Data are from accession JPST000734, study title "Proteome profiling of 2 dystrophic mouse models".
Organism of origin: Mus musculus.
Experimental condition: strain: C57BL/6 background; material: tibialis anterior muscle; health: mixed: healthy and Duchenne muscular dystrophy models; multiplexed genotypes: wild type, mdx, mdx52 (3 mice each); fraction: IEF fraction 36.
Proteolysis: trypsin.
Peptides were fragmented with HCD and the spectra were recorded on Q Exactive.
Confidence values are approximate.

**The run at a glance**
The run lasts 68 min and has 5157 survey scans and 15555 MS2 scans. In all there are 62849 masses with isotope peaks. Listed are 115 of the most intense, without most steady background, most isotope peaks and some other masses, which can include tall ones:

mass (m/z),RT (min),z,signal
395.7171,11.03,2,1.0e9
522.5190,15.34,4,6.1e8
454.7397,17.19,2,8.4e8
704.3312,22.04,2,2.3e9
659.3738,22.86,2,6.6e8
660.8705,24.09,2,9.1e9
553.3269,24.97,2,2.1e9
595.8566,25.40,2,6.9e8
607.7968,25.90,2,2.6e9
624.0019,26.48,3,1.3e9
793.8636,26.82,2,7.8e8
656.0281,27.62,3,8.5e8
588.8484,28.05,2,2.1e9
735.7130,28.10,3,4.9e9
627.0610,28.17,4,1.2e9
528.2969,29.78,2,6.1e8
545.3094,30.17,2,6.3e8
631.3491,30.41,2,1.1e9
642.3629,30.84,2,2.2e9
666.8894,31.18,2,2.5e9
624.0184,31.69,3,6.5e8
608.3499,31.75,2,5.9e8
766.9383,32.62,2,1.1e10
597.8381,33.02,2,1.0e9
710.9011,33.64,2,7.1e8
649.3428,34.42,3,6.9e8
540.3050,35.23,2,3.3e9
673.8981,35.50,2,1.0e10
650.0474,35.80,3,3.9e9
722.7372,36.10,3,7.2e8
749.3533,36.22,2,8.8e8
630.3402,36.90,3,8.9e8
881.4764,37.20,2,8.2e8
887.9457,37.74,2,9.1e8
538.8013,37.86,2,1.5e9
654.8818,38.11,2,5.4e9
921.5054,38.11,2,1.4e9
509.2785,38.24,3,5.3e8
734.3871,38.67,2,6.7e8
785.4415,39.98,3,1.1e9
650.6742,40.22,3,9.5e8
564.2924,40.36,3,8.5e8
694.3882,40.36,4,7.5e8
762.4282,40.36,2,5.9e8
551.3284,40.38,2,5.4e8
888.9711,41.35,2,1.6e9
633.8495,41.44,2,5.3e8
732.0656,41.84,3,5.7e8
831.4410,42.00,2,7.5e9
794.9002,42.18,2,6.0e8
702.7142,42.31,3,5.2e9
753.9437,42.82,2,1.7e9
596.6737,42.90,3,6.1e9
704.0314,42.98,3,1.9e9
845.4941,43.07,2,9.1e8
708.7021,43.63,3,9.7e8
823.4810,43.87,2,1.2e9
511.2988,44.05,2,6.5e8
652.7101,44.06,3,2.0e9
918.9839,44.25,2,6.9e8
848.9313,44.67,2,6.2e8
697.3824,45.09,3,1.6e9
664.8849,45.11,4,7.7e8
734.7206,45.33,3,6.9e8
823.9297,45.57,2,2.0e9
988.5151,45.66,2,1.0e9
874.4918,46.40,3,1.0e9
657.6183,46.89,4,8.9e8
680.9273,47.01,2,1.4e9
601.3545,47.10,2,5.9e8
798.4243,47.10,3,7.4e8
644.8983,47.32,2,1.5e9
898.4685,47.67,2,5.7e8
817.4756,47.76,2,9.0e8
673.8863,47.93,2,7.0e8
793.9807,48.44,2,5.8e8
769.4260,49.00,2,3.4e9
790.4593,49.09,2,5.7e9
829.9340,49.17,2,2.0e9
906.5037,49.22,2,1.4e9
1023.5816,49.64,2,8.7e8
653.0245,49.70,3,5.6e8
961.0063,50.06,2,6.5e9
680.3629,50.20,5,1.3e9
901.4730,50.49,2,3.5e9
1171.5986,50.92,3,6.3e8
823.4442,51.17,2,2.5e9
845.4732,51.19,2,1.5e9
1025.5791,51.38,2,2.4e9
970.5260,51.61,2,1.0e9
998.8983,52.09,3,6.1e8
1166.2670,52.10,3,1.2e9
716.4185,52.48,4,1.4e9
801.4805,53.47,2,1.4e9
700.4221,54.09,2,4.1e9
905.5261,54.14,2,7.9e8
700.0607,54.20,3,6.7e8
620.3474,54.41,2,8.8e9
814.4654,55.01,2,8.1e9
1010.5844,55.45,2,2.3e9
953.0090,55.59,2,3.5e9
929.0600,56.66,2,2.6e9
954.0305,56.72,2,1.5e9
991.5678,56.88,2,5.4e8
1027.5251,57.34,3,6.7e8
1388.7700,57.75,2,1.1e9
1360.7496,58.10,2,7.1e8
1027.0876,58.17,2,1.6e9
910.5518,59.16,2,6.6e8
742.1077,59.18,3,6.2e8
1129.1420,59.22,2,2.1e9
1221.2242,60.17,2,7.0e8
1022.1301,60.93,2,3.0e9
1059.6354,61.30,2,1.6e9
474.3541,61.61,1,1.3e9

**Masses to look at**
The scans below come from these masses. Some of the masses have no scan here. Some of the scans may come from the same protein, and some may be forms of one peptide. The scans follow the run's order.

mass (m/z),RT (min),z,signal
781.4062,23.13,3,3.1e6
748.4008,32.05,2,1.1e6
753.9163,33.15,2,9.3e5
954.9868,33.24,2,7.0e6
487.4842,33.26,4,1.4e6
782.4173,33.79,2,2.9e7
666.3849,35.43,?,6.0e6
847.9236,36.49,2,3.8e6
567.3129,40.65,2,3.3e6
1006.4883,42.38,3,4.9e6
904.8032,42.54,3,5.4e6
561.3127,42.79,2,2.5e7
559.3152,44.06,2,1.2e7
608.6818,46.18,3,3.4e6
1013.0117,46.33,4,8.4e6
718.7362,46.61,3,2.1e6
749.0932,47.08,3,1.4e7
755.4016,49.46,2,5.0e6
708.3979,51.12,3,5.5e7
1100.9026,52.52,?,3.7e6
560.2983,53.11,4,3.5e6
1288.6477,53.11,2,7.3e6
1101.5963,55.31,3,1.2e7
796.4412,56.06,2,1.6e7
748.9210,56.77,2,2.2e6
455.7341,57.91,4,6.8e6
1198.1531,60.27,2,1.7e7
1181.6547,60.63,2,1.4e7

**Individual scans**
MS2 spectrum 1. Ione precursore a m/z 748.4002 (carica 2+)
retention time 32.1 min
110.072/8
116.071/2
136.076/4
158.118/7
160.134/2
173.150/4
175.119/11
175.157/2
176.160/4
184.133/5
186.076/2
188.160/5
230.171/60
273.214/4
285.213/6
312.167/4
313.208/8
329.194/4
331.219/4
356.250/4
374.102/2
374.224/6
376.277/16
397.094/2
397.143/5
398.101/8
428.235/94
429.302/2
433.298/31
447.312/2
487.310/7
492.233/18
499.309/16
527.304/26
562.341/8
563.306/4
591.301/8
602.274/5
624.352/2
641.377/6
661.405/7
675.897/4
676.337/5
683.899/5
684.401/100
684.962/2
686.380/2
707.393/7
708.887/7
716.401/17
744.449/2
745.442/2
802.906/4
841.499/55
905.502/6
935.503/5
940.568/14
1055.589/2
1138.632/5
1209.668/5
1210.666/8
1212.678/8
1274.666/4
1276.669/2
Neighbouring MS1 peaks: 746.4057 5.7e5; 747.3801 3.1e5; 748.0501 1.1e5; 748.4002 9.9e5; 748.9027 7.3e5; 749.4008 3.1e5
Identified fragments:
- 376.28: y1
- 433.30: y2
- 562.34: y3
- 661.41: y4
- 905.50: y6
- 492.23: b2
- 591.30: b3
- 744.45: y5-CH4SO
- 841.50: y6-CH4SO
- 940.57: y7-CH4SO
- 1055.59: y8-CH4SO
- 428.24: b2-CH4SO
- 527.30: b3-CH4SO
- 624.35: b4-CH4SO
- 563.31: a3
- 716.40: parent-CH4SO(2+)
- 230.17: tag ion
Top candidate: [+229.1629]-M[+15.9949]DVPM[+15.9949]VEGK[+229.1629] (prob. 90%)
From: Putative monooxygenase p33MONOX (P33monox, Q9DBN4)

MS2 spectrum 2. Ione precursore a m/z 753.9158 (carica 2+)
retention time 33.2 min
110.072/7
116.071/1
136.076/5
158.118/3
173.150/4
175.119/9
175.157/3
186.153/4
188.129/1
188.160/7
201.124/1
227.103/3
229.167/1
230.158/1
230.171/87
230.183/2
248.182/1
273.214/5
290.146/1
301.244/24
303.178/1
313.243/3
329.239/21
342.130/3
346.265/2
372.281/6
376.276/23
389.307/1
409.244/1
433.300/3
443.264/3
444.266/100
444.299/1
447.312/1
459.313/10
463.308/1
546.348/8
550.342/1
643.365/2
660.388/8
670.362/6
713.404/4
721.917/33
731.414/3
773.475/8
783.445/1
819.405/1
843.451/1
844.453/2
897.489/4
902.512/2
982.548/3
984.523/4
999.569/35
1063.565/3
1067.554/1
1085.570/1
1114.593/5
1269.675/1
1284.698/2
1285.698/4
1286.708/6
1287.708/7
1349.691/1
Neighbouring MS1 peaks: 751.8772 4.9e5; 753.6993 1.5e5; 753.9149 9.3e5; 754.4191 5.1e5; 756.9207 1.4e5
Identified fragments:
- 376.28: y1
- 1063.57: y7
- 329.24: b1
- 444.27: b2
- 670.36: b4
- 783.45: b5
- 897.49: b6
- 984.52: b7
- 459.31: y2-CH4SO
- 546.35: y3-CH4SO
- 660.39: y4-CH4SO
- 773.48: y5-CH4SO
- 902.51: y6-CH4SO
- 999.57: y7-CH4SO
- 1114.59: y8-CH4SO
- 1067.55: b8-CH4SO
- 301.24: a1
- 721.92: parent-CH4SO(2+)
- 342.13: internal DPE
- 230.17: tag ion
Top candidate: [+229.1629]-VDPELNSM[+15.9949]K[+229.1629] (prob. 99%)
From: Beta-gamma crystallin domain containing 3 (Crybg3, A0A338P6N4)

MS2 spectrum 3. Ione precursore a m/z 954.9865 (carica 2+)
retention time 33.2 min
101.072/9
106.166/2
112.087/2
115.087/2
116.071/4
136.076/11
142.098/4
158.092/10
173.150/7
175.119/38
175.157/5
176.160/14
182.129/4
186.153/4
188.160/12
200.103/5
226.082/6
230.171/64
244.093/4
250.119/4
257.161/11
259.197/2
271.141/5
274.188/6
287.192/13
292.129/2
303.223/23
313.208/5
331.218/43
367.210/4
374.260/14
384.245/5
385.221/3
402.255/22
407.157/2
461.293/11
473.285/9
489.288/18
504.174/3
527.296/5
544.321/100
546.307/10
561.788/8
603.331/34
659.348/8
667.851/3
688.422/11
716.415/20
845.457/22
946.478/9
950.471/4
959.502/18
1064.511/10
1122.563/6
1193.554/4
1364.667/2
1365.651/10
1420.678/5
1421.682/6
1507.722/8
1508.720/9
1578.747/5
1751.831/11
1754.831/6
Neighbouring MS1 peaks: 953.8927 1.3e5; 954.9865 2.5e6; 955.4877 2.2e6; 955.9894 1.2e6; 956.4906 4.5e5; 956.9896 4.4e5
Identified fragments:
- 175.12: y1
- 274.19: y2
- 473.29: y4
- 544.32: y5
- 659.35: y6
- 950.47: y8
- 1064.51: y9
- 1193.55: y10
- 1420.68: y13
- 1578.75: y15
- 331.22: b1
- 402.26: b2
- 489.29: b3
- 546.31: b4
- 603.33: b5
- 716.42: b6
- 845.46: b7
- 959.50: b8
- 1122.56: b9
- 1365.65: b11
- 1507.72: b13
- 158.09: y1-NH3
- 257.16: y2-NH3
- 385.22: y3-NH3
- 527.30: y5-NH3
- 384.25: b2-H2O
- 303.22: a1
- 374.26: a2
- 461.29: a3
- 688.42: a6
- 946.48: parent-NH3(2+)
- 200.10: internal AQ
- 226.08: internal EN-H2O
- 244.09: internal EN
- 271.14: internal AAQ
- 292.13: internal YQ
- 407.16: internal ENY
- 101.07: imm(Q)
- 112.09: imm(R-NH3)
- 136.08: imm(Y)
- 230.17: tag ion
- 1421.68: y13 isotope
- 1508.72: b13 isotope
Top candidate: [+229.1629]-TASGGIENYQDAAQVR (prob. 99%)
From: Alpha-amylase 1 (Amy1, P00687)

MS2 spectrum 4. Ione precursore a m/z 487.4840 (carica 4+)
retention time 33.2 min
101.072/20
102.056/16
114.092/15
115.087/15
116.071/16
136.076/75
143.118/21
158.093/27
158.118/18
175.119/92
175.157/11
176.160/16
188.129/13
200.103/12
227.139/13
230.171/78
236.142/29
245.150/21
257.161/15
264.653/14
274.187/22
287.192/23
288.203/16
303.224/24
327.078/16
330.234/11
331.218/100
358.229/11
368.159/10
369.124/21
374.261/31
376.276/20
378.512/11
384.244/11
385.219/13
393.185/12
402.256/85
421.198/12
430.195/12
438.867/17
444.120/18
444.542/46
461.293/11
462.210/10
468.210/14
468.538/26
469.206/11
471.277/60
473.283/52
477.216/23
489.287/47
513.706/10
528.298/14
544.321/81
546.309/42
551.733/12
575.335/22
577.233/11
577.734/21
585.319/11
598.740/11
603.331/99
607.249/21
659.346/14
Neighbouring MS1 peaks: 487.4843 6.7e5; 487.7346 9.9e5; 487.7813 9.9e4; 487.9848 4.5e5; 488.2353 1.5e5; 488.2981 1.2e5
Compared with scan 3, this peptide measures about 37.95 Da heavier. Recurring here: scan 3's b2, b3, b4, b5, y1, y2, y4 and y5.
Identified fragments:
- 175.12: y1
- 274.19: y2
- 473.28: y4
- 544.32: y5
- 551.73: y9(2+)
- 331.22: b1
- 402.26: b2
- 489.29: b3
- 546.31: b4
- 603.33: b5
- 158.09: y1-NH3
- 257.16: y2-NH3
- 385.22: y3-NH3
- 607.25: y10-H2O(2+)
- 384.24: b2-H2O
- 471.28: b3-H2O
- 528.30: b4-H2O
- 585.32: b5-H2O
- 303.22: a1
- 374.26: a2
- 461.29: a3
- 575.34: a5
- 200.10: internal AQ
- 101.07: imm(Q)
- 102.06: imm(E)
- 136.08: imm(Y)
- 230.17: tag ion
Top candidate: [+229.1629]-TASGGIENYQDAAQVR with a calcium ion in place of two protons (+37.947 Da); the site is not settled (prob. 90%)
From: Alpha-amylase 1 (Amy1, P00687)

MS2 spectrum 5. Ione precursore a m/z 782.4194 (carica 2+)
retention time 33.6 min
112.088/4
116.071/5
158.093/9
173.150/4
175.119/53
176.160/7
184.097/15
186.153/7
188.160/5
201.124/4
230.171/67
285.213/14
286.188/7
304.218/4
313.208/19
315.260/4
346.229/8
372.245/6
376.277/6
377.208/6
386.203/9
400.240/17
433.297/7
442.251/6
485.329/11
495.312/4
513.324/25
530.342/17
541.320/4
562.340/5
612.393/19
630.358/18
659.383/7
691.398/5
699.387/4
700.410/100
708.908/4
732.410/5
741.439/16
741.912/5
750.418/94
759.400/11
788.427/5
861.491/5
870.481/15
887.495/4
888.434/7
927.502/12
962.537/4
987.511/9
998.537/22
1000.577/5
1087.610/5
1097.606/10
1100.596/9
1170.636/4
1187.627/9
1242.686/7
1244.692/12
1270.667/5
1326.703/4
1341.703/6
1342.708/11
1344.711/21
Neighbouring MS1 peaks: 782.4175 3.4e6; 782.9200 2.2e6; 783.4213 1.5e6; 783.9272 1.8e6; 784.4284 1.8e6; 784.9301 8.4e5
Identified fragments:
- 175.12: y1
- 630.36: y5
- 759.40: y6
- 987.51: y8
- 1100.60: y9
- 1187.63: y10
- 377.21: b1
- 158.09: y1-NH3
- 386.20: y2-NH3
- 400.24: b2-CH4SO
- 513.32: b3-CH4SO
- 612.39: b4-CH4SO
- 741.44: b5-CH4SO
- 870.48: b6-CH4SO
- 927.50: b7-CH4SO
- 998.54: b8-CH4SO
- 1097.61: b9-CH4SO
- 750.42: parent-CH4SO(2+)
- 112.09: imm(R-NH3)
- 230.17: tag ion
Top candidate: [+229.1629]-M[+15.9949]SLVEEGAVK[+100.0160]R (prob. 70%)
From: Glycogen phosphorylase, muscle form (Pygm, Q9WUB3), if the peptide is right

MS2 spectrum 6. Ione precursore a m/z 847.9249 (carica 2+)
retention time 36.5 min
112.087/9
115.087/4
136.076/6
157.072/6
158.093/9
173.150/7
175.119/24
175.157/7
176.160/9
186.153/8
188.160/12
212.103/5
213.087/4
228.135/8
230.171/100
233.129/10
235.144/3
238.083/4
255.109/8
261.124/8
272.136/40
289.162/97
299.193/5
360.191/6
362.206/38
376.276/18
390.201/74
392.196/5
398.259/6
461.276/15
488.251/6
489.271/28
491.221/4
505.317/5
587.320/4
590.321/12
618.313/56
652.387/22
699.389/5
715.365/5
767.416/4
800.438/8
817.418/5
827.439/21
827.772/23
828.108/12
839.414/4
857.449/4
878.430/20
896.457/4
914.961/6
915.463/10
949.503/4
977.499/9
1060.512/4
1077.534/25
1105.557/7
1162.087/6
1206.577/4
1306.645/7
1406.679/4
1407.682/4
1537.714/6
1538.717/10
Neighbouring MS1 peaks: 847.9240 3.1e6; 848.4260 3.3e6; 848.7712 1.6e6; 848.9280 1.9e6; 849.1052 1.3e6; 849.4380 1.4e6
Identified fragments:
- 175.12: y1
- 289.16: y2
- 491.22: y4
- 817.42: y7
- 1077.53: y9
- 1206.58: y10
- 390.20: b1
- 489.27: b2
- 618.31: b3
- 715.37: b4
- 878.43: b5
- 977.50: b6
- 1105.56: b7
- 1406.68: b10
- 158.09: y1-NH3
- 272.14: y2-NH3
- 1060.51: y9-NH3
- 362.21: a1
- 461.28: a2
- 590.32: a3
- 949.50: a6
- 839.41: parent-NH3(2+)
- 228.14: internal VQ
- 233.13: internal PY-CO
- 261.12: internal PY
- 360.19: internal PYV
- 488.25: internal PYVQ
- 587.32: internal PYVQV
- 112.09: imm(R-NH3)
- 136.08: imm(Y)
- 230.17: tag ion
- 1407.68: b10 isotope
Top candidate: [+229.1629]-C[+57.0215]VEPYVQVSDNR (prob. 99%)
From: EGF-containing fibulin-like extracellular matrix protein 2 (Efemp2, Q9WVJ9)

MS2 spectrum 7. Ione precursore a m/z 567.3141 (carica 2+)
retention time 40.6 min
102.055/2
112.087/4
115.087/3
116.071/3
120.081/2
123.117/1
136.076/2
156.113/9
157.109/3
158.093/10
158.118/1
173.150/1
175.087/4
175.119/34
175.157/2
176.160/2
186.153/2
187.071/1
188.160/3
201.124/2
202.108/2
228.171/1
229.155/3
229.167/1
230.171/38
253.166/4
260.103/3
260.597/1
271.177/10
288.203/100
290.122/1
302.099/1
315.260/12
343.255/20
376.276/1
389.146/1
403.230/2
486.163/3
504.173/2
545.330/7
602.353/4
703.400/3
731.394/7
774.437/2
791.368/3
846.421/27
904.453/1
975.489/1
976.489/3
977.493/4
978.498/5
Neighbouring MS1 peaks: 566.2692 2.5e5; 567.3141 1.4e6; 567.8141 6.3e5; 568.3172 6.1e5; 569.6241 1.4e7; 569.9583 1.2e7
Identified fragments:
- 175.12: y1
- 288.20: y2
- 403.23: y3
- 791.37: y6
- 343.26: b1
- 545.33: b2
- 602.35: b3
- 731.39: b4
- 846.42: b5
- 157.11: y1-H2O
- 158.09: y1-NH3
- 271.18: y2-NH3
- 315.26: a1
- 703.40: a4
- 187.07: internal GE
- 260.10: internal W[+15.9949]G
- 302.10: internal GED
- 389.15: internal W[+15.9949]GE
- 504.17: internal W[+15.9949]GED
- 102.06: imm(E)
- 112.09: imm(R-NH3)
- 230.17: tag ion
Top candidate: [+229.1629]-IW[+15.9949]GEDLR (prob. 90%)
From: Nicotinamide phosphoribosyltransferase (Nampt, Q99KQ4)

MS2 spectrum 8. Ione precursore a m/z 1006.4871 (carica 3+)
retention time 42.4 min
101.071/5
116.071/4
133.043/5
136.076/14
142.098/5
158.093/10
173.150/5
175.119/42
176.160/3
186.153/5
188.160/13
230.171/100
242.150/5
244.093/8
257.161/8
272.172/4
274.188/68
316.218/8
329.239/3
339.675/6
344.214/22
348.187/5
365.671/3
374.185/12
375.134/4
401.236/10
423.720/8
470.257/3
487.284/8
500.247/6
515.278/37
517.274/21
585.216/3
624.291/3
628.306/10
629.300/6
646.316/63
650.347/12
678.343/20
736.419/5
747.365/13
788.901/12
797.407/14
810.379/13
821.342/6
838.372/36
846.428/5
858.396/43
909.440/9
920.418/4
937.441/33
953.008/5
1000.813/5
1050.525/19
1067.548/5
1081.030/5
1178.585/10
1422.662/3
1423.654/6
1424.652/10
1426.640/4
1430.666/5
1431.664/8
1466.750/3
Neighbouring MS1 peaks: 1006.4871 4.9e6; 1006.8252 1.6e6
Identified fragments:
- 175.12: y1
- 274.19: y2
- 517.27: y4
- 646.32: y5
- 858.40: y7
- 797.41: y11(2+)
- 344.21: b1
- 401.24: b2
- 515.28: b3
- 678.34: b4
- 838.37: b5
- 937.44: b6
- 1050.53: b7
- 1178.59: b8
- 1424.65: b10
- 158.09: y1-NH3
- 257.16: y2-NH3
- 500.25: y4-NH3
- 628.31: y5-H2O
- 788.90: y11-NH3(2+)
- 821.34: b5-NH3
- 920.42: b6-NH3
- 316.22: a1
- 487.28: a3
- 650.35: a4
- 810.38: a5
- 909.44: a6
- 1000.81: parent-NH3(3+)
- 242.15: internal LQ
- 244.09: internal DQ
- 375.13: internal QMD
- 585.22: internal PDENE
- 736.42: internal QSYK[+229.1629]
- 101.07: imm(Q)
- 133.04: imm(C(cam))
- 136.08: imm(Y)
- 230.17: tag ion
Top candidate: [+229.1629]-NGNYC[+57.0215]VLQMDQSYK[+229.1629]PDENEVR (prob. 99%)
From: Bifunctional purine biosynthesis protein ATIC (Atic, Q9CWJ9)

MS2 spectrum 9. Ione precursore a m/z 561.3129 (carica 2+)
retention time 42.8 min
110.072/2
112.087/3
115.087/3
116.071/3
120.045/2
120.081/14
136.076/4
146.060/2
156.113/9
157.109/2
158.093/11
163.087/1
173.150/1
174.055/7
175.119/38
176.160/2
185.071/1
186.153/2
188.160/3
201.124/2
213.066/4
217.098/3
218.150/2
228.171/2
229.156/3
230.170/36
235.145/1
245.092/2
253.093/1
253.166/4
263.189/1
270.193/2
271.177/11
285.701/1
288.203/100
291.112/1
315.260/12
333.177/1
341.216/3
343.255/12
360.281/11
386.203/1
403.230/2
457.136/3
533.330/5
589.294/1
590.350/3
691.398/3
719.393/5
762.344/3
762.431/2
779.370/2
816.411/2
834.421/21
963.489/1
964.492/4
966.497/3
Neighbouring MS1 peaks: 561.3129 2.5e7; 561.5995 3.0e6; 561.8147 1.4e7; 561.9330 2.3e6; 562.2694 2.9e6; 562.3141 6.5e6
Against scan 7, this peptide measures about 12.00 Da lighter. Shared peaks include that scan's b1, y1, y2 and y3. Shifted by that mass: scan 7's b2 to 533.33, b3 to 590.35, b4 to 719.39, b5 to 834.42, y6 to 779.37.
Identified fragments:
- 175.12: y1
- 288.20: y2
- 403.23: y3
- 589.29: y5
- 779.37: y6
- 343.26: b1
- 533.33: b2
- 590.35: b3
- 719.39: b4
- 834.42: b5
- 157.11: y1-H2O
- 158.09: y1-NH3
- 270.19: y2-H2O
- 271.18: y2-NH3
- 386.20: y3-NH3
- 762.34: y6-NH3
- 816.41: b5-H2O
- 315.26: a1
- 691.40: a4
- 112.09: imm(R-NH3)
- 230.17: tag ion
Top candidate: [+229.1629]-IW[+3.9949]GEDLR (prob. 90%)
From: Nicotinamide phosphoribosyltransferase (Nampt, Q99KQ4)

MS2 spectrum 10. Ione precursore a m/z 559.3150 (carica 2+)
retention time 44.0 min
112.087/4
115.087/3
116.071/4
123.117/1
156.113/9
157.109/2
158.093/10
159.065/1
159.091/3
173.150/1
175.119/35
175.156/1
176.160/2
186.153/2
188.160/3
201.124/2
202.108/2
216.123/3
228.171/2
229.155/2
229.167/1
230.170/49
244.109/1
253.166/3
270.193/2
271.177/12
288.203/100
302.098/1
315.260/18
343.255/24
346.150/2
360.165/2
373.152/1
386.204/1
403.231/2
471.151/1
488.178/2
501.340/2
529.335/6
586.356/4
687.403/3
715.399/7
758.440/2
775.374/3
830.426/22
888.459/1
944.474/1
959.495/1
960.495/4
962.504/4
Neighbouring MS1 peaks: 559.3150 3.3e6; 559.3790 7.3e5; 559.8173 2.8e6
Compared with scan 9, the neutral mass is about 4.00 Da lighter. The peaks in common include scan 9's b1, y1, y2 and y3. Moved by the same mass: scan 9's b2 to 529.34, b3 to 586.36, b4 to 715.40, b5 to 830.43, y6 to 775.37.
Identified fragments:
- 175.12: y1
- 288.20: y2
- 403.23: y3
- 775.37: y6
- 343.26: b1
- 529.34: b2
- 586.36: b3
- 715.40: b4
- 830.43: b5
- 157.11: y1-H2O
- 158.09: y1-NH3
- 270.19: y2-H2O
- 271.18: y2-NH3
- 386.20: y3-NH3
- 315.26: a1
- 501.34: a2
- 687.40: a4
- 244.11: internal WG
- 302.10: internal GED
- 373.15: internal WGE
- 488.18: internal WGED
- 112.09: imm(R-NH3)
- 159.09: imm(W)
- 230.17: tag ion
Top candidate: [+229.1629]-IWGEDLR (prob. 99%)
From: Nicotinamide phosphoribosyltransferase (Nampt, Q99KQ4)

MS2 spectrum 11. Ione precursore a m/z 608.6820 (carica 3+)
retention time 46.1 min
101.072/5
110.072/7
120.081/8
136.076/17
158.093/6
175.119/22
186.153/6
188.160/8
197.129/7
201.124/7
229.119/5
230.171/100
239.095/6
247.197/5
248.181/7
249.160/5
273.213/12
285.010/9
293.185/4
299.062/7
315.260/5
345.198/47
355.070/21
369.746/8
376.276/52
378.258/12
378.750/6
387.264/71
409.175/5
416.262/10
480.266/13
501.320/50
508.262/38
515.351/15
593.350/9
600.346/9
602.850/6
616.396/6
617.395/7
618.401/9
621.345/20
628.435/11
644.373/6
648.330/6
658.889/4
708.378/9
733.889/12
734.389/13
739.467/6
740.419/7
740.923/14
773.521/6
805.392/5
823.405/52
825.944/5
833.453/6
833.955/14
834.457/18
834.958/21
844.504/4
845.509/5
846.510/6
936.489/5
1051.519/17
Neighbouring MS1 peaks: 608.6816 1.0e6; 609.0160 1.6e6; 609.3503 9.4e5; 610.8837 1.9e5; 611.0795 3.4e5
Identified fragments:
- 376.28: y1
- 773.52: y4
- 387.26: y4(2+)
- 501.32: y6(2+)
- 658.89: y9(2+)
- 740.42: y10(2+)
- 345.20: b1
- 508.26: b2
- 621.35: b3
- 708.38: b4
- 823.41: b5
- 936.49: b6
- 1051.52: b7
- 515.35: y2-NH3
- 628.44: y3-NH3
- 378.75: y4-NH3(2+)
- 805.39: b5-H2O
- 480.27: a2
- 593.35: a3
- 201.12: internal IS
- 229.12: internal DL
- 101.07: imm(Q)
- 136.08: imm(Y)
- 230.17: tag ion
Top candidate: [+229.1629]-DYISDLDQLRK[+229.1629] (prob. 99%)
From: Glycogen phosphorylase, muscle form (Pygm, Q9WUB3)

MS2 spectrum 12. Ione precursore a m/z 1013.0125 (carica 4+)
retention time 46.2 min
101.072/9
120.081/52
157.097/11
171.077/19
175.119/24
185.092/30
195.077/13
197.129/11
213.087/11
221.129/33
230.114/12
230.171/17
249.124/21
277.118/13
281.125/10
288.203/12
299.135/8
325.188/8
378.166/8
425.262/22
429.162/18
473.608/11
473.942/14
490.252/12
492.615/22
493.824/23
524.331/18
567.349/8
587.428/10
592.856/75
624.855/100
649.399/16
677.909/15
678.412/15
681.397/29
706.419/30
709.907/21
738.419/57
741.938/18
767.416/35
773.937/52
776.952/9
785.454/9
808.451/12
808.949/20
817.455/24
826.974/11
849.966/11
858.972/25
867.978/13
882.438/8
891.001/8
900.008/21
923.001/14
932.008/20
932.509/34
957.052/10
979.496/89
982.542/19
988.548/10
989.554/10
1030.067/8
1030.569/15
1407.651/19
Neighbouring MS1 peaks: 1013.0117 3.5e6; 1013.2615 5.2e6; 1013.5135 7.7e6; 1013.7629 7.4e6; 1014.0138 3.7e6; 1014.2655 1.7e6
Identified fragments:
- 175.12: y1
- 288.20: y2
- 425.26: y3
- 524.33: y4
- 767.42: y6
- 882.44: y7
- 979.50: y8
- 490.25: y8(2+)
- 1407.65: y12
- 587.43: b1
- 493.82: b6(2+)
- 624.86: b8(2+)
- 681.40: b9(2+)
- 709.91: b10(2+)
- 738.42: b11(2+)
- 773.94: b12(2+)
- 817.46: b13(2+)
- 867.98: b14(2+)
- 932.01: b15(2+)
- 988.55: b16(2+)
- 808.45: b13-H2O(2+)
- 858.97: b14-H2O(2+)
- 923.00: b15-H2O(2+)
- 1030.07: b17-H2O(2+)
- 157.10: internal SP-CO
- 185.09: internal SP
- 213.09: internal DP
- 221.13: internal TF-CO
- 230.11: internal TQ
- 249.12: internal TF
- 277.12: internal FE
- 378.17: internal TFE
- 429.16: internal PSED
- 101.07: imm(Q)
- 120.08: imm(F)
- 230.17: tag ion
- 808.95: b13-H2O(2+) isotope
- 932.51: b15(2+) isotope
- 1030.57: b17-H2O(2+) isotope
Top candidate: [+229.1629]-K[+229.1629]GTLGAM[+15.9949]DLGGASTQITFETTSPSEDPDNEVHLR (prob. 99%)
From: Ectonucleoside triphosphate diphosphohydrolase 2 (Entpd2, O55026)

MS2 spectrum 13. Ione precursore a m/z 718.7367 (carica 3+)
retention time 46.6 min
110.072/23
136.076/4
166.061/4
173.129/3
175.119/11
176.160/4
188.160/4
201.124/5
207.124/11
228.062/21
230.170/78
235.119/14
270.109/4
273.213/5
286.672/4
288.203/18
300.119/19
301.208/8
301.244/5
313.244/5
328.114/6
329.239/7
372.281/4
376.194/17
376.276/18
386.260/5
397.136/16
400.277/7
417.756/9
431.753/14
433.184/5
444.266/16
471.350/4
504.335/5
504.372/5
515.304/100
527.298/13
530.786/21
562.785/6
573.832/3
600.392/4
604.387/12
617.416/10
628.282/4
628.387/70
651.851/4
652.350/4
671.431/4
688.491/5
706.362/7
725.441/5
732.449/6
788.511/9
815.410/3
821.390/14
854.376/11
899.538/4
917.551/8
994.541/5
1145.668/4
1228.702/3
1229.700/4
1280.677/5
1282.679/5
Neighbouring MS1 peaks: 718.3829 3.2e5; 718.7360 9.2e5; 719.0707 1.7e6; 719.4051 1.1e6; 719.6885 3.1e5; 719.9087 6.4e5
Identified fragments:
- 376.28: y1
- 604.39: y2
- 788.51: y4
- 917.55: y5
- 1145.67: y7
- 301.21: b1
- 400.28: b2
- 515.30: b3
- 628.39: b4
- 725.44: b5
- 431.75: b6(2+)
- 562.79: b8(2+)
- 899.54: y5-H2O
- 1228.70: y8-CH4SO
- 273.21: a1
- 372.28: a2
- 600.39: a4
- 110.07: imm(H)
- 230.17: tag ion
- 1229.70: y8-CH4SO isotope
Top candidate: [+229.1629]-AVDIPHM[+15.9949]DIEALK[+100.0160]K[+229.1629] (prob. 85%)
From: Large ribosomal subunit protein uL1 (Rpl10a, P53026)

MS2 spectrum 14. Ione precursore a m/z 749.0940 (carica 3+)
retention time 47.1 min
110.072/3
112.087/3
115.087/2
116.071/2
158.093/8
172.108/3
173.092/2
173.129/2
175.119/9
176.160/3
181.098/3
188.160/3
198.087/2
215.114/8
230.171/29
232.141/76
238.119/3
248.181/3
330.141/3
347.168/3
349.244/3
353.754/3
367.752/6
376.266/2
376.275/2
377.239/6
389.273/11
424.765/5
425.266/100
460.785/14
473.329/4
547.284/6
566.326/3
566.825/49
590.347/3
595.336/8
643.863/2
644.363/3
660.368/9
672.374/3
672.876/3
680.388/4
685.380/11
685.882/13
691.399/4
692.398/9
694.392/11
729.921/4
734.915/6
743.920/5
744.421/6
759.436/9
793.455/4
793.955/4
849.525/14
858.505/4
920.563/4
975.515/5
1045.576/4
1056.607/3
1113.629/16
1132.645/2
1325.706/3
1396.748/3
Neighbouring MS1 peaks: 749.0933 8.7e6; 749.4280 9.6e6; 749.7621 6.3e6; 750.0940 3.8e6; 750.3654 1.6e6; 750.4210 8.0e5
Identified fragments:
- 175.12: y1
- 232.14: y2
- 347.17: y3
- 547.28: y5
- 660.37: y6
- 759.44: y7
- 858.51: y8
- 1056.61: y10
- 1113.63: y11
- 1325.71: y13
- 1396.75: y14
- 377.24: b1
- 367.75: b2(2+)
- 849.53: b3
- 425.27: b3(2+)
- 920.56: b4
- 460.79: b4(2+)
- 1132.65: b6
- 566.83: b6(2+)
- 595.34: b7(2+)
- 643.86: b8(2+)
- 694.39: b9(2+)
- 743.92: b10(2+)
- 793.46: b11(2+)
- 158.09: y1-NH3
- 215.11: y2-NH3
- 330.14: y3-NH3
- 685.38: b9-H2O(2+)
- 734.92: b10-H2O(2+)
- 349.24: a1
- 112.09: imm(R-NH3)
- 230.17: tag ion
- 644.36: b8(2+) isotope
- 685.88: b9-H2O(2+) isotope
- 744.42: b10(2+) isotope
- 793.96: b11(2+) isotope
Top candidate: [+229.1629]-FK[+229.1629]DAPDGPTVVLTVDGR (prob. 99%)
From: Coagulation factor XII (F12, Q80YC5)

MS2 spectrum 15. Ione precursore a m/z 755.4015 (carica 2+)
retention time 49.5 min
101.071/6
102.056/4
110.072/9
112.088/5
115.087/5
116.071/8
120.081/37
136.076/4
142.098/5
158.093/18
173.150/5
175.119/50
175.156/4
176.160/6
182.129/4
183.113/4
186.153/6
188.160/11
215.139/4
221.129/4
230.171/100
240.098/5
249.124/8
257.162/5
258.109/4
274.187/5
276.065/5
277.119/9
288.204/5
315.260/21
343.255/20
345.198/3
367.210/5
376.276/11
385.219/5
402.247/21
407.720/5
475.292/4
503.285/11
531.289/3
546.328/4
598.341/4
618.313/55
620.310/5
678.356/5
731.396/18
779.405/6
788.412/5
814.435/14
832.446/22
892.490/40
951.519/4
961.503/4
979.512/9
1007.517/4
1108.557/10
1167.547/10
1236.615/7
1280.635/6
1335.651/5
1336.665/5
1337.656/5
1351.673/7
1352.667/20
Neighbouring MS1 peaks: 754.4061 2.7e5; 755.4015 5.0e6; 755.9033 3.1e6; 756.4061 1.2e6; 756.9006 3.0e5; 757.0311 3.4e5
Identified fragments:
- 175.12: y1
- 274.19: y2
- 402.25: y3
- 531.29: y4
- 678.36: y5
- 779.41: y6
- 892.49: y7
- 1007.52: y8
- 1167.55: y9
- 343.26: b1
- 503.29: b2
- 618.31: b3
- 731.40: b4
- 832.45: b5
- 979.51: b6
- 1108.56: b7
- 1236.62: b8
- 158.09: y1-NH3
- 257.16: y2-NH3
- 385.22: y3-NH3
- 814.44: b5-H2O
- 961.50: b6-H2O
- 315.26: a1
- 475.29: a2
- 951.52: a6
- 215.14: internal LT
- 221.13: internal TF-CO
- 240.10: internal EQ-H2O
- 249.12: internal TF
- 258.11: internal EQ
- 276.07: internal C[+57.0215]D
- 277.12: internal FE
- 101.07: imm(Q)
- 102.06: imm(E)
- 112.09: imm(R-NH3)
- 120.08: imm(F)
- 230.17: tag ion
Top candidate: [+229.1629]-LC[+57.0215]DLTFEQVR (prob. 99%)
From: Glycerophosphodiester phosphodiesterase 1 (Gde1, Q9JL56)

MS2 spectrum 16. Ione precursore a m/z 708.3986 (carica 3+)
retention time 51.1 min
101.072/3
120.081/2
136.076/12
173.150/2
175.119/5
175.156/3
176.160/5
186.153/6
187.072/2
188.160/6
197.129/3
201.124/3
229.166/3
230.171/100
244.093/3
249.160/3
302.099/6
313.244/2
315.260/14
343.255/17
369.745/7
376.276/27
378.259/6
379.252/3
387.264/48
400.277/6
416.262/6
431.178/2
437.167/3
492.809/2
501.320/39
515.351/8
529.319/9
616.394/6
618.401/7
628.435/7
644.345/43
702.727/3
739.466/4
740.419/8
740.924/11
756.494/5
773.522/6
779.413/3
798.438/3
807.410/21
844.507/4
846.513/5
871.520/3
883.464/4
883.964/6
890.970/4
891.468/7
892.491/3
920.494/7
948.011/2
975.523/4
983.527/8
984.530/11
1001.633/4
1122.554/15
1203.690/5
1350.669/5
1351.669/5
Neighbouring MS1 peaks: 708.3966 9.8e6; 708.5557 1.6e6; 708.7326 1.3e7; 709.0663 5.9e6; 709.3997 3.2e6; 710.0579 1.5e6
Against scan 11, the neutral mass is about 299.15 Da heavier. Shared peaks include that scan's y1, y4, y4(2+), y6(2+) and y10(2+). Shifted by that mass: that scan's b1 to 644.35 (b4 here), b2 to 807.41 (b5 here), b3 to 920.49 (b6 here), b5 to 1122.55 (b8 here), b7 to 1350.67 (b10 here).
Identified fragments:
- 376.28: y1
- 773.52: y4
- 387.26: y4(2+)
- 1001.63: y6
- 501.32: y6(2+)
- 1203.69: y8
- 740.42: y10(2+)
- 890.97: y13(2+)
- 343.26: b1
- 400.28: b2
- 529.32: b3
- 644.35: b4
- 807.41: b5
- 920.49: b6
- 1122.55: b8
- 1350.67: b10
- 515.35: y2-NH3
- 628.44: y3-NH3
- 756.49: y4-NH3
- 871.52: y5-NH3
- 492.81: y6-NH3(2+)
- 315.26: a1
- 779.41: a5
- 702.73: parent-NH3(3+)
- 187.07: internal GE
- 201.12: internal IS
- 244.09: internal DQ
- 302.10: internal GED
- 431.18: internal SDLD
- 101.07: imm(Q)
- 136.08: imm(Y)
- 230.17: tag ion
- 740.92: y10(2+) isotope
- 891.47: y13(2+) isotope
- 1351.67: b10 isotope
Top candidate: [+229.1629]-IGEDYISDLDQLRK[+229.1629] (prob. 99%)
From: Glycogen phosphorylase, muscle form (Pygm, Q9WUB3)

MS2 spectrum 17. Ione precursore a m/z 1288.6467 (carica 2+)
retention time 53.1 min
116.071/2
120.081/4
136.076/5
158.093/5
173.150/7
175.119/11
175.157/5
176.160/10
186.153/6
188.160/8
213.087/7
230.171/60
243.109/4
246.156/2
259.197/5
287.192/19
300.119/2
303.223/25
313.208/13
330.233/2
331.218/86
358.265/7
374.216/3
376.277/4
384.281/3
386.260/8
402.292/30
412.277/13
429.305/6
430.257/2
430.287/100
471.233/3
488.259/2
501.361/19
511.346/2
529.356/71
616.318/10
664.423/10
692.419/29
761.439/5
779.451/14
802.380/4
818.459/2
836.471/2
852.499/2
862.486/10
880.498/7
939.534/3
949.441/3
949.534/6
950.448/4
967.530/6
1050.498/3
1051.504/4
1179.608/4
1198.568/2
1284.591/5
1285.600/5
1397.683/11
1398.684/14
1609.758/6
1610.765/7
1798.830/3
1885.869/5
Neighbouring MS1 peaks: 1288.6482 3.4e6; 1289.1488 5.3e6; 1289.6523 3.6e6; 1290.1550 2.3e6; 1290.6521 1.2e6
Identified fragments:
- 175.12: y1
- 246.16: y2
- 374.22: y3
- 488.26: y4
- 616.32: y5
- 802.38: y7
- 1050.50: y9
- 1284.59: y11
- 1397.68: y12
- 1609.76: y14
- 331.22: b1
- 430.29: b2
- 529.36: b3
- 692.42: b4
- 779.45: b5
- 880.50: b6
- 967.53: b7
- 1179.61: b9
- 158.09: y1-NH3
- 471.23: y4-NH3
- 412.28: b2-H2O
- 511.35: b3-H2O
- 761.44: b5-H2O
- 862.49: b6-H2O
- 303.22: a1
- 402.29: a2
- 501.36: a3
- 664.42: a4
- 852.50: a6
- 939.53: a7
- 213.09: internal PD
- 243.11: internal QN
- 300.12: internal SPD
- 120.08: imm(F)
- 136.08: imm(Y)
- 230.17: tag ion
- 1051.50: y9 isotope
- 1285.60: y11 isotope
- 1398.68: y12 isotope
- 1610.77: y14 isotope
Top candidate: [+229.1629]-TVVYSTSPDISFTFGEQNQAR (prob. 99%)
From: Ecto-ADP-ribosyltransferase 3 (Art3, Q8R2G4)

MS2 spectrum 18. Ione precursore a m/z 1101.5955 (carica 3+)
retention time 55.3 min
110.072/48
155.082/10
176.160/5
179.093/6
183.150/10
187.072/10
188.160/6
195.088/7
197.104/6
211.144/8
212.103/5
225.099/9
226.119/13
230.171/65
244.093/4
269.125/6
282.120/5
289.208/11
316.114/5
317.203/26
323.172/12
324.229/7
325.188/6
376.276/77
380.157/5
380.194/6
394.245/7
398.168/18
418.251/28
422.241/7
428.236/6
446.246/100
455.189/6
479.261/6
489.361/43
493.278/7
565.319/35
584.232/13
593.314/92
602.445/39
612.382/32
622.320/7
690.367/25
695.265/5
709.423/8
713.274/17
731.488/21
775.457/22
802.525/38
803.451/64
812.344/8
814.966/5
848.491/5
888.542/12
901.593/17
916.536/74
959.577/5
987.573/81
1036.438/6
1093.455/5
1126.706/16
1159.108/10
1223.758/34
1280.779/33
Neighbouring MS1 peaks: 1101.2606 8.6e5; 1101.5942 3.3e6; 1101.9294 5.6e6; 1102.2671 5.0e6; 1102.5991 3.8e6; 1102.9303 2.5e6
Identified fragments:
- 376.28: y1
- 489.36: y2
- 602.45: y3
- 731.49: y4
- 802.53: y5
- 901.59: y6
- 1126.71: y8
- 1223.76: y9
- 612.38: y9(2+)
- 1280.78: y10
- 709.42: y11(2+)
- 317.20: b1
- 446.25: b2
- 593.31: b3
- 690.37: b4
- 803.45: b5
- 916.54: b6
- 987.57: b7
- 428.24: b2-H2O
- 289.21: a1
- 418.25: a2
- 565.32: a3
- 775.46: a5
- 888.54: a6
- 959.58: a7
- 155.08: internal PG
- 183.15: internal PI-CO
- 187.07: internal GE
- 195.09: internal HG
- 197.10: internal SH-CO
- 211.14: internal PI
- 212.10: internal PGG
- 225.10: internal SH
- 226.12: internal PQ
- 244.09: internal GGE
- 269.13: internal PGGG
- 282.12: internal SHG
- 316.11: internal EGE
- 323.17: internal PPQ
- 324.23: internal PIL
- 325.19: internal PQV
- 380.19: internal GPPQ
- 398.17: internal PGGGE
- 422.24: internal PPQV
- 455.19: internal PGGGEG
- 493.28: internal PPQVA
- 622.32: internal PPQVAE
- 110.07: imm(H)
- 230.17: tag ion
Top candidate: [+229.1629]-SEFPILAPGGGEGEEVSHGPPQVAELLK[+229.1629] (prob. 99%)
From: A-kinase anchor protein 1, mitochondrial (Akap1, O08715)

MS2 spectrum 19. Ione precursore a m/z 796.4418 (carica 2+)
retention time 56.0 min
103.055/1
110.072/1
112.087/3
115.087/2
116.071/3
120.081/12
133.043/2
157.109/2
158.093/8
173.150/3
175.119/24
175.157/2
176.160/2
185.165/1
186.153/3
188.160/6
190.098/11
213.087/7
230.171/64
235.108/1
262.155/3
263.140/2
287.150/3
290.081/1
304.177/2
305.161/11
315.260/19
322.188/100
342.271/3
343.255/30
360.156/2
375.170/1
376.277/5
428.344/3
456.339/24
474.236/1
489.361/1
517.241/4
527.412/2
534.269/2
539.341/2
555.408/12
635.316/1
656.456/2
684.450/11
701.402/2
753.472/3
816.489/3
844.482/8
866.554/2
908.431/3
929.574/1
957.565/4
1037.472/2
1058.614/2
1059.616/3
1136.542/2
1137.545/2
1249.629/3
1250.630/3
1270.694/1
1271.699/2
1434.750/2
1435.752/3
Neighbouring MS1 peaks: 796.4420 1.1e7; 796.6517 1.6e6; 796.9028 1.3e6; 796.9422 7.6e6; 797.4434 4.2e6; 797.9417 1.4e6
Identified fragments:
- 175.12: y1
- 322.19: y2
- 534.27: y4
- 635.32: y5
- 908.43: y7
- 1037.47: y8
- 1136.54: y9
- 1249.63: y10
- 343.26: b1
- 456.34: b2
- 555.41: b3
- 684.45: b4
- 844.48: b5
- 957.57: b6
- 1058.61: b7
- 1270.69: b9
- 157.11: y1-H2O
- 158.09: y1-NH3
- 304.18: y2-H2O
- 305.16: y2-NH3
- 517.24: y4-NH3
- 315.26: a1
- 428.34: a2
- 527.41: a3
- 656.46: a4
- 816.49: a5
- 929.57: a6
- 213.09: internal PD
- 290.08: internal EC[+57.0215]
- 360.16: internal PDF
- 375.17: internal C[+57.0215]LT
- 112.09: imm(R-NH3)
- 120.08: imm(F)
- 133.04: imm(C(cam))
- 230.17: tag ion
- 1059.62: b7 isotope
- 1137.55: y9 isotope
- 1250.63: y10 isotope
Top candidate: [+229.1629]-ILVEC[+57.0215]LTPDFR (prob. 99%)
From: Lipoyl synthase, mitochondrial (Lias, Q99M04)

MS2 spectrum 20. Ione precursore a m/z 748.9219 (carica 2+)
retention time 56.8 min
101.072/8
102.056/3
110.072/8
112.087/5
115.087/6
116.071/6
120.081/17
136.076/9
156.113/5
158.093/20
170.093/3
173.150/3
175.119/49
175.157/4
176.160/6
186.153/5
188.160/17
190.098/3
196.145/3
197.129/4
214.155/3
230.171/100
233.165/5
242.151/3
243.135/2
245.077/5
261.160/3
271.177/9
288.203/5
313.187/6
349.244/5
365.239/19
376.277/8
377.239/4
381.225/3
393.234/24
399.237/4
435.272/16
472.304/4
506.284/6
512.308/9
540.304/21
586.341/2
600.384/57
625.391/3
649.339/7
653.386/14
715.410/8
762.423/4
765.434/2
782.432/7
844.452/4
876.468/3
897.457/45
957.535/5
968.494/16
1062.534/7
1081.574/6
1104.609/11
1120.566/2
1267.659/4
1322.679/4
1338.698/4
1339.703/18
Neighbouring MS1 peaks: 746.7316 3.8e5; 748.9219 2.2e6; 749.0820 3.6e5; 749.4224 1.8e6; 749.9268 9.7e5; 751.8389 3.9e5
Identified fragments:
- 175.12: y1
- 288.20: y2
- 600.38: y5
- 715.41: y6
- 844.45: y7
- 957.54: y8
- 1104.61: y9
- 393.23: b1
- 540.30: b2
- 653.39: b3
- 782.43: b4
- 897.46: b5
- 968.49: b6
- 1081.57: b7
- 158.09: y1-NH3
- 271.18: y2-NH3
- 399.24: y3-NH3
- 365.24: a1
- 512.31: a2
- 625.39: a3
- 214.16: internal LQ-CO
- 233.17: internal FL-CO
- 242.15: internal LQ
- 243.14: internal LE
- 245.08: internal ED
- 261.16: internal FL
- 313.19: internal ALQ
- 101.07: imm(Q)
- 102.06: imm(E)
- 112.09: imm(R-NH3)
- 120.08: imm(F)
- 136.08: imm(Y)
- 230.17: tag ion
Top candidate: [+229.1629]-YFLEDALQLR (prob. 99%)
From: Toll-like receptor 7 (Tlr7, P58681)

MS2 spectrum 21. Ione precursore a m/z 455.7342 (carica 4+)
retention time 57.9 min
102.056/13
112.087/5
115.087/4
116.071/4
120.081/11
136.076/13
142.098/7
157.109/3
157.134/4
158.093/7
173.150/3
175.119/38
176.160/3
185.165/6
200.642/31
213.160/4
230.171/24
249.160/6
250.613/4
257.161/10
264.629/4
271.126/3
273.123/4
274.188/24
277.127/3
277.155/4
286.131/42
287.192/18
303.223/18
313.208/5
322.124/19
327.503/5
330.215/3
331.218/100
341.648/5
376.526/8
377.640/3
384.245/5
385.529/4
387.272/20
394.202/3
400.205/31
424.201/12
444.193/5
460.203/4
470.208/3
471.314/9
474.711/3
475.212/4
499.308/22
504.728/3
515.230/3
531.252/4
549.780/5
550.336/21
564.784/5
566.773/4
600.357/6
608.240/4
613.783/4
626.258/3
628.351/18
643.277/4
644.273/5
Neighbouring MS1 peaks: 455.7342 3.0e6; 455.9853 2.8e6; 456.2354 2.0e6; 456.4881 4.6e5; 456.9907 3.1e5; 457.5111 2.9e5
Identified fragments:
- 175.12: y1
- 274.19: y2
- 387.27: y3
- 550.34: y4
- 504.73: y8(2+)
- 331.22: b1
- 499.31: b3
- 628.35: b4
- 157.11: y1-H2O
- 158.09: y1-NH3
- 257.16: y2-NH3
- 460.20: y7-H2O(2+)
- 303.22: a1
- 471.31: a3
- 600.36: a4
- 185.17: internal IV-CO
- 213.16: internal IV
- 249.16: internal YI-CO
- 277.16: internal YI
- 102.06: imm(E)
- 112.09: imm(R-NH3)
- 120.08: imm(F)
- 136.08: imm(Y)
- 230.17: tag ion
Top candidate: [+229.1629]-TPAEALASFDYIVR with a calcium ion in place of two protons (+37.947 Da); the site is not settled (prob. 90%)
From: Prostaglandin E synthase 2 (Ptges2, Q8BWM0)

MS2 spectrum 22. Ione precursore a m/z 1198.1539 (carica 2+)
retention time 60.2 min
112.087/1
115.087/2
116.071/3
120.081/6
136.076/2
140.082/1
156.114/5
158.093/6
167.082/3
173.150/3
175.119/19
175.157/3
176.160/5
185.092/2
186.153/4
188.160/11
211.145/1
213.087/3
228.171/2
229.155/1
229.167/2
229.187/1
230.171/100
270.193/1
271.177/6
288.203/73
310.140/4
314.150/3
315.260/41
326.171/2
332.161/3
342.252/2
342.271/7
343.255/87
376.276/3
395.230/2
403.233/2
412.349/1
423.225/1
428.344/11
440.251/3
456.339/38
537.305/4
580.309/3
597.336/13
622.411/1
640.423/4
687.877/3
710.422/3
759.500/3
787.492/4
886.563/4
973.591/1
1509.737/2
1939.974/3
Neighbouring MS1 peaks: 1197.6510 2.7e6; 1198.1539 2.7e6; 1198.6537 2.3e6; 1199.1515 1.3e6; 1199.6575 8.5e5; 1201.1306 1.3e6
Identified fragments:
- 175.12: y1
- 288.20: y2
- 403.23: y3
- 597.34: y5
- 710.42: y6
- 343.26: b1
- 456.34: b2
- 640.42: b4
- 787.49: b5
- 886.56: b6
- 973.59: b7
- 158.09: y1-NH3
- 270.19: y2-H2O
- 271.18: y2-NH3
- 580.31: y5-NH3
- 622.41: b4-H2O
- 315.26: a1
- 428.34: a2
- 759.50: a5
- 167.08: internal PS-H2O
- 185.09: internal PS
- 211.15: internal LP
- 213.09: internal PD
- 310.14: internal PPD
- 314.15: internal PSF-H2O
- 326.17: internal PDL
- 332.16: internal PSF
- 423.23: internal LPPD
- 112.09: imm(R-NH3)
- 120.08: imm(F)
- 136.08: imm(Y)
- 230.17: tag ion
Top candidate: [+229.1629]-LLPSFVSSENAFYLPPDLR isolated at M+1 (prob. 98%)
From: Collagen alpha-3(VI) chain (Col6a3, E9PWQ3)

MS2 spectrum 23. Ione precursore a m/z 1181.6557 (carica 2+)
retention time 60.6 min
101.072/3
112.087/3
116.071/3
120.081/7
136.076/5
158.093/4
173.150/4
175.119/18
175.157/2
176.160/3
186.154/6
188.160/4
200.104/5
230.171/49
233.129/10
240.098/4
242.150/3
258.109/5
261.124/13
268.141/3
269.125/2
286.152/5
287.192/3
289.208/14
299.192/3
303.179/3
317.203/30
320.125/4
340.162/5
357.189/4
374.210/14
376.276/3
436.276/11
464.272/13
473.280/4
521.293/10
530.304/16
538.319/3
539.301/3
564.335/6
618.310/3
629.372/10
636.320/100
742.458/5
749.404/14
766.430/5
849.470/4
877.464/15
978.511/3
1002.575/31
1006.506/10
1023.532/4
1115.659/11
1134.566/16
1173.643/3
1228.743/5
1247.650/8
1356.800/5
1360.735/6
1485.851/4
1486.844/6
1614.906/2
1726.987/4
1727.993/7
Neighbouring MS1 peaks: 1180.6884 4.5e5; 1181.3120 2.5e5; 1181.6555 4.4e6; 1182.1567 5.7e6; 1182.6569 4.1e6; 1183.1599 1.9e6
Identified fragments:
- 175.12: y1
- 303.18: y2
- 473.28: y4
- 530.30: y5
- 629.37: y6
- 742.46: y7
- 1002.58: y9
- 1115.66: y10
- 1228.74: y11
- 1356.80: y12
- 1485.85: y13
- 1726.99: y15
- 317.20: b1
- 464.27: b2
- 521.29: b3
- 636.32: b4
- 749.40: b5
- 877.46: b6
- 1006.51: b7
- 1134.57: b8
- 1247.65: b9
- 1360.74: b10
- 158.09: y1-NH3
- 286.15: y2-NH3
- 357.19: y3-NH3
- 618.31: b4-H2O
- 289.21: a1
- 436.28: a2
- 849.47: a6
- 978.51: a7
- 200.10: internal AQ
- 233.13: internal PY-CO
- 240.10: internal QE-H2O
- 242.15: internal LQ
- 258.11: internal QE
- 261.12: internal PY
- 320.13: internal FGD
- 374.21: internal LPY
- 101.07: imm(Q)
- 112.09: imm(R-NH3)
- 120.08: imm(F)
- 136.08: imm(Y)
- 230.17: tag ion
- 1486.84: y13 isotope
- 1727.99: y15 isotope
Top candidate: [+229.1629]-SFGDLQEQILPYLVGVAQR (prob. 99%)
From: Collagen alpha-3(VI) chain (Col6a3, E9PWQ3)

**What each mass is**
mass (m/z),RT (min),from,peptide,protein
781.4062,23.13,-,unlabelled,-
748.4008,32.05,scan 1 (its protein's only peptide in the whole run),[+229.1629]-M[+15.9949]DVPM[+15.9949]VEGK[+229.1629],P33monox (rests on one peptide)
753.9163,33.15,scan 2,[+229.1629]-VDPELNSM[+15.9949]K[+229.1629],Crybg3
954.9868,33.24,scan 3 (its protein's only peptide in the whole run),[+229.1629]-TASGGIENYQDAAQVR,Amy1 (rests on one peptide)
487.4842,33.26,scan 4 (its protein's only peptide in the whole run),"[+229.1629]-TASGGIENYQDAAQVR and a calcium ion in place of two protons (+37.947 Da), position not fixed by the fragments",Amy1 (rests on one peptide)
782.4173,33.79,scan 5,[+229.1629]-M[+15.9949]SLVEEGAVK[+100.0160]R (uncertain),"Pygm, if the peptide is right"
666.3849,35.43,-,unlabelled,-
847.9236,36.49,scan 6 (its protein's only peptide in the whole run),[+229.1629]-C[+57.0215]VEPYVQVSDNR,Efemp2 (rests on one peptide)
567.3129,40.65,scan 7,[+229.1629]-IW[+15.9949]GEDLR,Nampt
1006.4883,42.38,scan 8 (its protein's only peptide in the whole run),[+229.1629]-NGNYC[+57.0215]VLQMDQSYK[+229.1629]PDENEVR,Atic (rests on one peptide)
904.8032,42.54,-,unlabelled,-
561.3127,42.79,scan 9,[+229.1629]-IW[+3.9949]GEDLR,Nampt
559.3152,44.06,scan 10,[+229.1629]-IWGEDLR,Nampt
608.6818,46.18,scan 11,[+229.1629]-DYISDLDQLRK[+229.1629],Pygm
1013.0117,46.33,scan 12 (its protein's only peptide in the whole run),[+229.1629]-K[+229.1629]GTLGAM[+15.9949]DLGGASTQITFETTSPSEDPDNEVHLR,Entpd2 (rests on one peptide)
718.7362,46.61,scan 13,[+229.1629]-AVDIPHM[+15.9949]DIEALK[+100.0160]K[+229.1629],Rpl10a
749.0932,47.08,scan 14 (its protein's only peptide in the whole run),[+229.1629]-FK[+229.1629]DAPDGPTVVLTVDGR,F12 (rests on one peptide)
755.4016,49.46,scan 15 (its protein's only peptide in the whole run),[+229.1629]-LC[+57.0215]DLTFEQVR,Gde1 (rests on one peptide)
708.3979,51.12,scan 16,[+229.1629]-IGEDYISDLDQLRK[+229.1629],Pygm
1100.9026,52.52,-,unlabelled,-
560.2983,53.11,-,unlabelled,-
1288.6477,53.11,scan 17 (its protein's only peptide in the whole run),[+229.1629]-TVVYSTSPDISFTFGEQNQAR,Art3 (rests on one peptide)
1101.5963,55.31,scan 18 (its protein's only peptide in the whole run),[+229.1629]-SEFPILAPGGGEGEEVSHGPPQVAELLK[+229.1629],Akap1 (rests on one peptide)
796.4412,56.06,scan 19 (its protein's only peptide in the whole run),[+229.1629]-ILVEC[+57.0215]LTPDFR,Lias (rests on one peptide)
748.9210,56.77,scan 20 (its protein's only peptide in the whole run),[+229.1629]-YFLEDALQLR,Tlr7 (rests on one peptide)
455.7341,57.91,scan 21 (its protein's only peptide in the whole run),[+229.1629]-TPAEALASFDYIVR with a calcium ion in place of two protons (+37.947 Da); the site is not settled,Ptges2 (rests on one peptide)
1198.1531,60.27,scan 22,[+229.1629]-LLPSFVSSENAFYLPPDLR isolated at M+1,Col6a3
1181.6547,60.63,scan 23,[+229.1629]-SFGDLQEQILPYLVGVAQR,Col6a3

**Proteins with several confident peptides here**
- Scans 11 and 16: 2 peptides of Glycogen phosphorylase, muscle form (Pygm, Q9WUB3). These scans cover residues 508-521 of its 842 residues. Scan 5 may belong here too.
- Scans 22 and 23: 2 peptides of Collagen alpha-3(VI) chain (Col6a3, E9PWQ3). These scans cover residues 406-424 and 2812-2830 of its 3284 residues.